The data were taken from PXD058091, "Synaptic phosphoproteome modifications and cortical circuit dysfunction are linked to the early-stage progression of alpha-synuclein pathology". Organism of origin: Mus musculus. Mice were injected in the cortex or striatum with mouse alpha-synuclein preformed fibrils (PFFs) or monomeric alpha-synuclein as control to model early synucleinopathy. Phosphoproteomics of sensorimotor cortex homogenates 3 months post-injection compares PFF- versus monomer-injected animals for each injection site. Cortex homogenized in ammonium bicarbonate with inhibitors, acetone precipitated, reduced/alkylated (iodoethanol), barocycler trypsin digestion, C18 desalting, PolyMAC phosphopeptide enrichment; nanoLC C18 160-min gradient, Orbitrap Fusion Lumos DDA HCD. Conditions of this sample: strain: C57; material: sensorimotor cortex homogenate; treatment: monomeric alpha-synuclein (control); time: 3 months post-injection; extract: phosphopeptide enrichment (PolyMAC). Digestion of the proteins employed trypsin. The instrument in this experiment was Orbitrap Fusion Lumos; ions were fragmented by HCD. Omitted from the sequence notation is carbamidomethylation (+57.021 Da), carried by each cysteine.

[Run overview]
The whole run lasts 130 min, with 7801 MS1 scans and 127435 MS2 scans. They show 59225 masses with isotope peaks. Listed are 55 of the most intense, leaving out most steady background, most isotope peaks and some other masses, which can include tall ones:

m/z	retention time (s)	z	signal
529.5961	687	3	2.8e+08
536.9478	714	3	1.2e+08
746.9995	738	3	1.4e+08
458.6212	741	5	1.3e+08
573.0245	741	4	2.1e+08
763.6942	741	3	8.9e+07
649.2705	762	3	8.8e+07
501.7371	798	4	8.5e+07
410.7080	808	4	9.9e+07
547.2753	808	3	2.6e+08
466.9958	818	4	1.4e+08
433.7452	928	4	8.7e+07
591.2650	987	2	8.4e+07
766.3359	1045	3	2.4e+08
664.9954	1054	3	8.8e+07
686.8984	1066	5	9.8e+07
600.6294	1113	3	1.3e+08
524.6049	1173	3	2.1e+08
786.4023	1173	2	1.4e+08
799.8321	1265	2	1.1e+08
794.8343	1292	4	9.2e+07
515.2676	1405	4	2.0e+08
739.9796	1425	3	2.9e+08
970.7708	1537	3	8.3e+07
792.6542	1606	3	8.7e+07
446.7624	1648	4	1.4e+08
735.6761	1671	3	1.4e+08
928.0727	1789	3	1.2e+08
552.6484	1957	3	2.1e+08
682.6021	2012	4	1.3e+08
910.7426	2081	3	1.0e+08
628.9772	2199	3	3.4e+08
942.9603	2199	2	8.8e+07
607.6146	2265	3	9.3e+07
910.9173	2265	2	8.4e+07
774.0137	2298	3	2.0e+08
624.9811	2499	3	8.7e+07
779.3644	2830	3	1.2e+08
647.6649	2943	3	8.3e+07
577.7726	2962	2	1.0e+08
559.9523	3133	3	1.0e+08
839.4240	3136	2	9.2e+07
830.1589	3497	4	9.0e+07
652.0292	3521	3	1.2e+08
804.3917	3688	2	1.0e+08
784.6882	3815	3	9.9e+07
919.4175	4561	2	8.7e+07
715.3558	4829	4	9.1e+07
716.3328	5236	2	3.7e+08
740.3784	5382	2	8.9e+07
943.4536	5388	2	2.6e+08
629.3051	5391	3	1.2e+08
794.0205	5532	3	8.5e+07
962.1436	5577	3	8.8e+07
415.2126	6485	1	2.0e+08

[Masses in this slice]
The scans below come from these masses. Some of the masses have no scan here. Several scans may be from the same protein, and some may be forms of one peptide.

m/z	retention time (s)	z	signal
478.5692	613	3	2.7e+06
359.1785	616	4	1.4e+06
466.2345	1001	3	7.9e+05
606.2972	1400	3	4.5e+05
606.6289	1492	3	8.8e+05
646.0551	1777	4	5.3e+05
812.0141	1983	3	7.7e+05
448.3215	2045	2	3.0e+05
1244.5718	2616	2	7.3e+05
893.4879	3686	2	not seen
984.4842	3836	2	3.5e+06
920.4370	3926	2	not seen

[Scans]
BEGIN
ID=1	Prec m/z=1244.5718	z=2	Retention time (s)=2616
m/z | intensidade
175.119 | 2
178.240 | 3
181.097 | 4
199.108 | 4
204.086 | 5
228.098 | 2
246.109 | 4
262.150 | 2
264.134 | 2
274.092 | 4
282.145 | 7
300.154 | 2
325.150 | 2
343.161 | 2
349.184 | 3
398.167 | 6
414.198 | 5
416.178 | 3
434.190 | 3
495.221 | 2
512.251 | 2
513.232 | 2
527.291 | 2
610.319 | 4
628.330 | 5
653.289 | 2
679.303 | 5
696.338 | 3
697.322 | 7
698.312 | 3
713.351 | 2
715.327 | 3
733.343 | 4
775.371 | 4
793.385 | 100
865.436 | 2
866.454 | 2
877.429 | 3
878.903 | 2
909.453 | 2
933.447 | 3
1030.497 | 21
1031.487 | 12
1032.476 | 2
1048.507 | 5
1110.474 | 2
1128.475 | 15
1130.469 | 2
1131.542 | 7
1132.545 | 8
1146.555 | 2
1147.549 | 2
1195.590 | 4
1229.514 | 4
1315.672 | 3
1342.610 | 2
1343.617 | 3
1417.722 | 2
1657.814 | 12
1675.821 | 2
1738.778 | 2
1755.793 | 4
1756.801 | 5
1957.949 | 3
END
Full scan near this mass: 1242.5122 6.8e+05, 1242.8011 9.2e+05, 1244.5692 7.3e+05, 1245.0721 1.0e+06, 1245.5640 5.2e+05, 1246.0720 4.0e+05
Fragment matches: y1 +R at 175.119, y2 +S at 262.150, y3 +S at 349.184, y4 +Y at 512.251, y6 +PS at 696.338, y7 +P at 793.385, y10 +PGT[Phospho] at 1128.475, y11 +T at 1229.514, y12 +I at 1342.610, y17 at 1755.793, b3 +SGT at 246.109, b5 +ST at 434.190, b8 +PTT at 733.343, y4-NH3 at 495.221, y6-NH3 at 679.303, y7-H2O at 775.371, y9-H3PO4 at 933.447, y10-H3PO4 at 1030.497, y10-H2O at 1110.474, y11-H3PO4 at 1131.542, y13-H3PO4 at 1315.672, y13-H2O 2+ at 698.312, y17-H3PO4 at 1657.814, y17-NH3 at 1738.778, b3-H2O at 228.098, b5-H2O at 416.178, b6-H2O at 513.232, b8-H2O at 715.327, p-H3PO4 2+ at 1195.590, int(TP-H2O) at 181.097, int(TP) at 199.108, int(PPS-H2O) at 264.134, int(PPS) at 282.145, int(TPT) at 300.154, int(TPGS) at 343.161, int(PGSTA) at 414.198, y11-H3PO4 iso1 at 1132.545, y12 iso1 at 1343.617, y17 iso1 at 1756.801
Ranked matches:
1. SGTSTPTTPGSTAITPGT[Phospho]PPSYSSR, probability 98%
Source protein: Microtubule-associated protein 2 (Map2, P20357)

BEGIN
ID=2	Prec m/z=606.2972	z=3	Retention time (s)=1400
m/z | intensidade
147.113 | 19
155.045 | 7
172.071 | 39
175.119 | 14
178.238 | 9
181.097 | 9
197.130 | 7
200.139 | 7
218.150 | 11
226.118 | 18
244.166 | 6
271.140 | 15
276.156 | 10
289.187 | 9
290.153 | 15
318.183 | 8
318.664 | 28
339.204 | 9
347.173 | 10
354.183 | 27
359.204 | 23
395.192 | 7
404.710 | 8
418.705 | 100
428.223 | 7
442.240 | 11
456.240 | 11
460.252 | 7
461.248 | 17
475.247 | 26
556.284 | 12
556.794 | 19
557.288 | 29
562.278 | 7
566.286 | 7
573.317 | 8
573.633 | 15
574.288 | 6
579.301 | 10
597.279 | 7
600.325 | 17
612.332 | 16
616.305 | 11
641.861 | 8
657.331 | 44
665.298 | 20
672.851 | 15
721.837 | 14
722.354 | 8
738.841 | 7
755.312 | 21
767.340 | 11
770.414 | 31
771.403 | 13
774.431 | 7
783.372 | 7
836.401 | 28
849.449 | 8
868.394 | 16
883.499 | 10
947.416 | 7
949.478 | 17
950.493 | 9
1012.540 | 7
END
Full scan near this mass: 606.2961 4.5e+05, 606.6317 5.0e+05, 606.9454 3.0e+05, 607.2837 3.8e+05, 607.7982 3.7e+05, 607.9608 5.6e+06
Fragment matches: y1 +R at 175.119, y3 +PS at 359.204, y6 +TQS[Phospho] at 755.312, y7 +I at 868.394, b4 at 442.240, b5 +H at 579.301, b5 2+ at 290.153, b6 2+ +G at 318.664, b7 2+ +A at 354.183, b8 +E at 836.401, b8 2+ at 418.705, b9 +I at 949.478, b9 2+ at 475.247, y4-H3PO4 at 428.223, y5-H3PO4 at 556.284, y6-H3PO4 at 657.331, y7-H3PO4 at 770.414, y8-H3PO4 at 883.499, y9-H3PO4 at 1012.540, b5-NH3 at 562.278, p-H3PO4 3+ at 573.633
Ranked matches:
1. ARVDHGAEIITQS[Phospho]PSR, probability 98%
Source protein: Microtubule-associated protein 2 (Map2, P20357)

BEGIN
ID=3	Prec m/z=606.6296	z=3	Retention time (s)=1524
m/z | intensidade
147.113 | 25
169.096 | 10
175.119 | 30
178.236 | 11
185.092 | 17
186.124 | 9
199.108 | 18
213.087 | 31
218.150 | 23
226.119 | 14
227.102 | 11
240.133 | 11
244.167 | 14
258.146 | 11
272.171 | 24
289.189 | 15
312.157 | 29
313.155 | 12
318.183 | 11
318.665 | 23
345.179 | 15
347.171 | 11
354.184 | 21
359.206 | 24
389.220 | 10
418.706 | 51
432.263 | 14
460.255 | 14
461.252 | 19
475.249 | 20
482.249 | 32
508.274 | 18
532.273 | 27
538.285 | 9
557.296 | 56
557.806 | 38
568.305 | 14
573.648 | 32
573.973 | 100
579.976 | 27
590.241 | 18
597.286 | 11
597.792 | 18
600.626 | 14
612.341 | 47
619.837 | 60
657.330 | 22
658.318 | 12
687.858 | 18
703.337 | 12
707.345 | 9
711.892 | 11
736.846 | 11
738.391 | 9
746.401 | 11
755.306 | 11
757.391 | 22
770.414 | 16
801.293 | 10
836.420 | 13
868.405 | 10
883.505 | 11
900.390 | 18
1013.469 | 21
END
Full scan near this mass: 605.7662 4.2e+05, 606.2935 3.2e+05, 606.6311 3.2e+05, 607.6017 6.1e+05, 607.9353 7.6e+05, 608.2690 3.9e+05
Fragment matches: y1 +R at 175.119, y3 +PS at 359.206, y6 +TQS[Phospho] at 755.306, y7 +I at 868.405, b6 2+ at 318.665, b7 2+ +A at 354.184, b8 2+ +E at 418.706, b9 2+ +I at 475.249, y6-H3PO4 at 657.330, y7-H3PO4 at 770.414, y8-H3PO4 at 883.505, b7-H2O 2+ at 345.179, p-NH3 3+ at 600.626
Ranked matches:
1. ARVDHGAEIITQS[Phospho]PSR selected as M+1, probability 70%
2. ARVDHGAEIIT[Phospho]QSPSR selected as M+1, probability 5%
Source protein: Microtubule-associated protein 2 (Map2, P20357), if the peptide is right

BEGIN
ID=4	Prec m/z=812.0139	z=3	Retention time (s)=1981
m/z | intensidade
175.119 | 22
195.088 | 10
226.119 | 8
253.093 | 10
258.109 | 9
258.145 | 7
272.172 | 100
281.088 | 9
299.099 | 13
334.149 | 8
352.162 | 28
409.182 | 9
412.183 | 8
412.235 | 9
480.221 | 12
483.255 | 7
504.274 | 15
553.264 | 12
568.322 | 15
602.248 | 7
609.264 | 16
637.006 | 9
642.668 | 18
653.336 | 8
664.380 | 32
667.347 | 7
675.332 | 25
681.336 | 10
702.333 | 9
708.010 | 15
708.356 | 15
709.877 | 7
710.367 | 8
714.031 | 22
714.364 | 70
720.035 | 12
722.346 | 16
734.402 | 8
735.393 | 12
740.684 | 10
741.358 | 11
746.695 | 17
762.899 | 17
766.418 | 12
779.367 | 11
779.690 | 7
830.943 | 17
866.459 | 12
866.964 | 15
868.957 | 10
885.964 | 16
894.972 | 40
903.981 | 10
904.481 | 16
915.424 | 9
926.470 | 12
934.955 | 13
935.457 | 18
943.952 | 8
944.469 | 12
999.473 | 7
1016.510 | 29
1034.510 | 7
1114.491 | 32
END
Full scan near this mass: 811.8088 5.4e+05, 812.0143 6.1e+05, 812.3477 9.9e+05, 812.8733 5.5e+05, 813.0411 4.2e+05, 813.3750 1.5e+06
Fragment matches: y1 +R at 175.119, y2 +P at 272.172, y10 2+ at 602.248, b3 +VDH at 352.162, b4 +G at 409.182, b5 +A at 480.221, b6 +E at 609.264, b7 +I at 722.346, y4-H3PO4 at 412.235, y10-H3PO4 2+ at 553.264, b3-H2O at 334.149, int(GAE) at 258.109, int(SVA) at 258.145
Ranked matches:
1. VDHGAEIITQS[Phospho]PS[Phospho]RSSVAS[Phospho]PR, probability 20%
2. VDHGAEIITQS[Phospho]PSRS[Phospho]SVAS[Phospho]PR, probability 20%
3. VDHGAEIITQS[Phospho]PSRSS[Phospho]VAS[Phospho]PR, probability 20%
4. VDHGAEIITQS[Phospho]PS[Phospho]RSS[Phospho]VASPR, probability 5%
Source protein: Microtubule-associated protein 2 (Map2, P20357), if the peptide is right

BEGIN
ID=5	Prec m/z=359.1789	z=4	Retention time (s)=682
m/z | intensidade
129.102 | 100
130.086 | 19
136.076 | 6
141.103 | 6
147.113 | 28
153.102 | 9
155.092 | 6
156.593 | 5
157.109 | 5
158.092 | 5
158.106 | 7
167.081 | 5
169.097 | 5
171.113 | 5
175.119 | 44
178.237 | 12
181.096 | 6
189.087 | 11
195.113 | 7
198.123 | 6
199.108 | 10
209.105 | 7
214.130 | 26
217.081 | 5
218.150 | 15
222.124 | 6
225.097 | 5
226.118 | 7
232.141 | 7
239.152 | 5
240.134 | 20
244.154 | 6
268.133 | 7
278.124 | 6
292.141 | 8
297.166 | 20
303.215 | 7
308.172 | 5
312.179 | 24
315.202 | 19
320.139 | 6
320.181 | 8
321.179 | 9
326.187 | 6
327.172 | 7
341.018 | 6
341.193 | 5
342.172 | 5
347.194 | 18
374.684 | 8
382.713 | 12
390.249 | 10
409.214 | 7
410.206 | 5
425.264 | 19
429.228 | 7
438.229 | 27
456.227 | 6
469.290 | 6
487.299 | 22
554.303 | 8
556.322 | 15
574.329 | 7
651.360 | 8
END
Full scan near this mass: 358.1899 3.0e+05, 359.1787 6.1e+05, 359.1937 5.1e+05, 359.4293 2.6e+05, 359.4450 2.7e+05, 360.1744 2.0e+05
Fragment matches: y1 +K at 147.113, y2 +R at 303.215, y3 +S at 390.249, y4 +P at 487.299, y4 2+ at 244.154, y1-H2O at 129.102, y1-NH3 at 130.086, y4-H2O at 469.290, y5-H3PO4 at 556.322, y6-H3PO4 2+ at 347.194, y7-H3PO4 2+ at 382.713, b2-H2O at 198.123, b2-NH3 at 199.108, b3-H2O at 327.172, b5-H2O at 554.303, int(PSR) at 341.193
Ranked matches:
1. KSEVQAHS[Phospho]PSRK, probability 99%
Source protein: Microtubule-associated protein 2 (Map2, P20357)

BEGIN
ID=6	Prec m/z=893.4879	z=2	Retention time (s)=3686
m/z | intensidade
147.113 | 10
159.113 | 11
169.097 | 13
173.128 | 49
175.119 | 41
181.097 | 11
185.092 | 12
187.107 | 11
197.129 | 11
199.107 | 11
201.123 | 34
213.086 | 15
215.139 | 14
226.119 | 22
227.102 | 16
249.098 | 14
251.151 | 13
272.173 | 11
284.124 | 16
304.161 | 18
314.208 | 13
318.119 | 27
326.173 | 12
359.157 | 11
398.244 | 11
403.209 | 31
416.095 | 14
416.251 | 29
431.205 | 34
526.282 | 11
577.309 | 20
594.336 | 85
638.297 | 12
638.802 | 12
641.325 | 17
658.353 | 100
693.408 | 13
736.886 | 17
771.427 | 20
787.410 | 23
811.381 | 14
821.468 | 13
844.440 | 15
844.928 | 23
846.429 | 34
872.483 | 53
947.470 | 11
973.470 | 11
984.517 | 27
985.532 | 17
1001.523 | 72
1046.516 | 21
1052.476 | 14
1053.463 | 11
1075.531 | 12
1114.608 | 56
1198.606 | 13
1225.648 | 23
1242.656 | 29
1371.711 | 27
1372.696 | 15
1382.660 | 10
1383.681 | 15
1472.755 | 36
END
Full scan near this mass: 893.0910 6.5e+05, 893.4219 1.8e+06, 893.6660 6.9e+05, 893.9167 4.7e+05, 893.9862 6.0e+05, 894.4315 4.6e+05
Fragment matches: y1 +R at 175.119, y2 +E at 304.161, y5 +PKE at 658.353, y6 +I at 771.427, y7 +T at 872.483, y8 +E at 1001.523, y9 +L at 1114.608, y10 +Q at 1242.656, y11 +E at 1371.711, y12 +T at 1472.755, y12 2+ at 736.886, b2 +SI at 201.123, b3 +L at 314.208, y5-NH3 at 641.325, b5-H2O at 526.282, a2 at 173.128, int(LT-H2O) at 197.129, int(LT) at 215.139, int(TEQ) at 359.157
Ranked matches:
1. SILTEQLETIPKEER, probability 99%
Source protein: Microtubule-associated protein 2 (Map2, P20357)

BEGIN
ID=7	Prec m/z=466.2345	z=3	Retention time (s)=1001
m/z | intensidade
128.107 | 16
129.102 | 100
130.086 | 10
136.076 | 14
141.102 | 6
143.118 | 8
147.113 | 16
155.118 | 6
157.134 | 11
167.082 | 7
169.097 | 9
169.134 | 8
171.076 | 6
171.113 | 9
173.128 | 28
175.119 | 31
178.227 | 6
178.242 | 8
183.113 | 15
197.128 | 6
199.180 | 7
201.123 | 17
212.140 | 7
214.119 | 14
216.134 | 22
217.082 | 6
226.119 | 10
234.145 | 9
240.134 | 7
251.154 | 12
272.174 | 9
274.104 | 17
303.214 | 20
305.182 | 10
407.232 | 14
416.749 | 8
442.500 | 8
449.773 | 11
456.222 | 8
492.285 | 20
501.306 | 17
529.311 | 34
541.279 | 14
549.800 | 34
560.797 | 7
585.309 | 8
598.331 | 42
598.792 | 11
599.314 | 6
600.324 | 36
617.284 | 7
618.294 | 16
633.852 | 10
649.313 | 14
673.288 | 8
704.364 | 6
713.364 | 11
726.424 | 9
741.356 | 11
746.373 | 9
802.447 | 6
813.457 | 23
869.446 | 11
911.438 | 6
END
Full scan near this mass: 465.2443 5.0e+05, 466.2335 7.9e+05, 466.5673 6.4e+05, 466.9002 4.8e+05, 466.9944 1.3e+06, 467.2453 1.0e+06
Fragment matches: y1 +R at 175.119, y2 +K at 303.214, y4 +PE at 529.311, y7 +SKS[Phospho] at 911.438, y7 2+ at 456.222, y9 2+ +GI at 541.279, y10 2+ +D at 598.792, y11 2+ +T at 649.313, b2 +VT at 201.123, y5-H3PO4 at 598.331, y6-H3PO4 at 726.424, y7-H3PO4 at 813.457, y7-H3PO4 2+ at 407.232, y9-H3PO4 2+ at 492.285, y10-H3PO4 2+ at 549.800, y11-H3PO4 2+ at 600.324, b2-H2O at 183.113, a2 at 173.128, int(GI-CO) at 143.118, int(GI) at 171.113, int(SK) at 216.134, int(TD) at 217.082, int(TDG) at 274.104
Ranked matches:
1. VTDGISKS[Phospho]PEKR, probability 98%
Source protein: Microtubule-associated protein 2 (Map2, P20357)

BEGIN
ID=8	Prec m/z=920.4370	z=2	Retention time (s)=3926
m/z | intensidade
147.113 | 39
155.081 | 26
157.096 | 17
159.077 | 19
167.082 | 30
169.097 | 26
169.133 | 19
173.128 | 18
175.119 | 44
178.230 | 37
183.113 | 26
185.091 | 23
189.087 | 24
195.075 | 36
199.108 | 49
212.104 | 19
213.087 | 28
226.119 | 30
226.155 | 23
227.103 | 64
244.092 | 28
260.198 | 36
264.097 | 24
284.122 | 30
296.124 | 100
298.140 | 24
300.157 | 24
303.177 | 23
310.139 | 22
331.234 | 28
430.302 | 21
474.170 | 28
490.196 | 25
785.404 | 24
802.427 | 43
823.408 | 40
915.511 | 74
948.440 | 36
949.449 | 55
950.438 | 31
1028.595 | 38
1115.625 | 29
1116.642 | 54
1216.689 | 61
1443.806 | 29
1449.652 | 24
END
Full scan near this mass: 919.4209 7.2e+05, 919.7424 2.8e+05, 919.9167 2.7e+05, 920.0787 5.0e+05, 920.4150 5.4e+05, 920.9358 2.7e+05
Fragment matches: y1 +K at 147.113, y2 +L at 260.198, y3 +A at 331.234, y4 +V at 430.302, y7 +QDE at 802.427, y8 +I at 915.511, y9 +L at 1028.595, y10 +S at 1115.625, y11 +T at 1216.689, y7-NH3 at 785.404, b2-H2O at 213.087, int(EVA) at 300.157
Ranked matches:
1. ETS[Phospho]PETSLIQDEVALK, probability 70%
2. ET[Phospho]SPETSLIQDEVALK, probability 25%
Source protein: Microtubule-associated protein 2 (Map2, P20357)

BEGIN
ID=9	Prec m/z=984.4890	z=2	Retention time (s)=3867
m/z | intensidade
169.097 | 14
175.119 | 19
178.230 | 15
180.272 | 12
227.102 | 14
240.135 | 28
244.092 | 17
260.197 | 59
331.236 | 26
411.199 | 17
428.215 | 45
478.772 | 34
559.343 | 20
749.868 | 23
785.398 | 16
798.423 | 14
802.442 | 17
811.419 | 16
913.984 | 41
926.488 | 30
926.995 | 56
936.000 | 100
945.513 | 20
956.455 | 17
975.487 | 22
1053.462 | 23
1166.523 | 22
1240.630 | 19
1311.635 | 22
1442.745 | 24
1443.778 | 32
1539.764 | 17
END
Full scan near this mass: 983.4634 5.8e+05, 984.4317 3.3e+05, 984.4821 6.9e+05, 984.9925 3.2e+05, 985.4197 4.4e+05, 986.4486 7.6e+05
Fragment matches: y2 +LK at 260.197, y3 +A at 331.236, y5 +EV at 559.343, y7 +QD at 802.442, y13 at 1442.745, b9 at 1053.462, b10 +I at 1166.523, y7-NH3 at 785.398, b2-H2O at 240.135, b4-H3PO4 at 428.215, b12-H3PO4 at 1311.635, b14-H3PO4 at 1539.764, p-H2O 2+ at 975.487, int(PE) at 227.102, int(QD) at 244.092
Ranked matches:
1. KETS[Phospho]PETSLIQDEVALK, probability 65%
2. KETSPETS[Phospho]LIQDEVALK, probability 10%
3. KET[Phospho]SPETSLIQDEVALK, probability 5%
4. KETSPET[Phospho]SLIQDEVALK, probability 5%
Source protein: Microtubule-associated protein 2 (Map2, P20357)

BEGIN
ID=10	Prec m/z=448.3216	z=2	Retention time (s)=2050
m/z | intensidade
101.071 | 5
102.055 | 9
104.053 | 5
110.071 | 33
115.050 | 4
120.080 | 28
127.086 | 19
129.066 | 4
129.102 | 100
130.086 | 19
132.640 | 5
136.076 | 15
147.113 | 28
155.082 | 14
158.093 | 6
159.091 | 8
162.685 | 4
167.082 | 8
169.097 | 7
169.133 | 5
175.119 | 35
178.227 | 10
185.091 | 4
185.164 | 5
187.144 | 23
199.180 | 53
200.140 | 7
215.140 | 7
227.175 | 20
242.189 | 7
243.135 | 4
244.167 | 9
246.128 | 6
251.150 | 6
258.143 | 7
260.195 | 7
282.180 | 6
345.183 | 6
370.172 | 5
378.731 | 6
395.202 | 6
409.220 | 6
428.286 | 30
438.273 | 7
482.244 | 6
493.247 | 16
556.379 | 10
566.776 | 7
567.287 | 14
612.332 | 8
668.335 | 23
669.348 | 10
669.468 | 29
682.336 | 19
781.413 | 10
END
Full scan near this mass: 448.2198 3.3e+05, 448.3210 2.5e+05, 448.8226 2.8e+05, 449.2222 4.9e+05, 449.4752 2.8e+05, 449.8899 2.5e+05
Fragment matches: y1 +K at 147.113, y2 +I at 260.195, y4 +PA at 428.286, y5 +K at 556.379, y6 +L at 669.468, b2 +LI at 227.175, y1-H2O at 129.102, y1-NH3 at 130.086, a2 at 199.180, int(PAI) at 282.180
Ranked matches:
1. LILKPAIK, probability 99%
Source protein: Microtubule-associated protein 2 (Map2, P20357)

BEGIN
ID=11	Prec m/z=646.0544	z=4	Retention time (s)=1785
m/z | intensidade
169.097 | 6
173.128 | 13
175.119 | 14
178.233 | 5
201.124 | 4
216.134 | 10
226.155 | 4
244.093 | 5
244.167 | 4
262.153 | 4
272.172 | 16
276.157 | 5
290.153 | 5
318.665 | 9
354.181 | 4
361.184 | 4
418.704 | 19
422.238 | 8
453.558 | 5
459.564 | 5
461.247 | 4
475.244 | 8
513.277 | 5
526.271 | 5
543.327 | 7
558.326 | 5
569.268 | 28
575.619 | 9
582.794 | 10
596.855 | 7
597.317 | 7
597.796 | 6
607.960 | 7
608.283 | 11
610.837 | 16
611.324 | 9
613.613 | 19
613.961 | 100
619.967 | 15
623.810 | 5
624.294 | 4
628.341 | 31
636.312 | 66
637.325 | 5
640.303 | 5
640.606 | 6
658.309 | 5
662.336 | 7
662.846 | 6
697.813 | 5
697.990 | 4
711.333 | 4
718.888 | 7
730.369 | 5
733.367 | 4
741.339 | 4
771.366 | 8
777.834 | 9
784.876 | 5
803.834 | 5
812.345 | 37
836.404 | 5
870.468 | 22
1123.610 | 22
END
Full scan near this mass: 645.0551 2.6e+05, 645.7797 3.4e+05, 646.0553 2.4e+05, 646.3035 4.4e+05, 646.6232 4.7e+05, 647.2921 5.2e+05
Fragment matches: y1 +R at 175.119, y2 +P at 272.172, b5 2+ at 290.153, b6 +G at 636.312, b6 2+ at 318.665, b7 2+ +A at 354.181, b8 +E at 836.404, b8 2+ at 418.704, b9 2+ +I at 475.244, b18 3+ at 658.309, y10-H3PO4 2+ at 513.277, y13-H3PO4 2+ at 711.333, b12-H2O 2+ at 637.325
Ranked matches:
1. ARVDHGAEIITQS[Phospho]PSRSSVAS[Phospho]PR, probability 50%
2. ARVDHGAEIITQS[Phospho]PS[Phospho]RSSVASPR, probability 10%
3. ARVDHGAEIIT[Phospho]QSPSRSSVAS[Phospho]PR, probability 5%
4. ARVDHGAEIITQS[Phospho]PSRSS[Phospho]VASPR, probability 5%
Source protein: Microtubule-associated protein 2 (Map2, P20357), if the peptide is right

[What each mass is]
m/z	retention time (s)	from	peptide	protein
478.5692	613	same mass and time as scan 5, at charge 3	KSEVQAHS[Phospho]PSRK	Map2
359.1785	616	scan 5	KSEVQAHS[Phospho]PSRK	Map2
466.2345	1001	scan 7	VTDGISKS[Phospho]PEKR	Map2
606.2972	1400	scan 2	ARVDHGAEIITQS[Phospho]PSR	Map2
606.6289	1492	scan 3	ARVDHGAEIITQS[Phospho]PSR selected as M+1 (uncertain)	Map2, if the peptide is right
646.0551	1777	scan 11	ARVDHGAEIITQS[Phospho]PSRSSVAS[Phospho]PR (only a guess)	Map2, if the peptide is right
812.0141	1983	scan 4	VDHGAEIITQS[Phospho]PS[Phospho]RSSVAS[Phospho]PR (only a guess)	Map2, if the peptide is right
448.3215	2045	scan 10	LILKPAIK	Map2
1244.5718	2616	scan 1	SGTSTPTTPGSTAITPGT[Phospho]PPSYSSR	Map2
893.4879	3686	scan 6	SILTEQLETIPKEER	Map2
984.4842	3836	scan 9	KETS[Phospho]PETSLIQDEVALK (site uncertain)	Map2
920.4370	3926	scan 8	ETS[Phospho]PETSLIQDEVALK (site uncertain)	Map2

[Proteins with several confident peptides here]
- Scans 1, 2, 5, 6, 7, 8, 9 and 10: 8 peptides of Microtubule-associated protein 2 (Map2, P20357). These scans cover residues 1158-1174, 1403-1417, 1478-1497, 1532-1543, 1592-1616 and 1771-1786 of its 1828 residues. Scans 3, 4 and 11 may belong here too.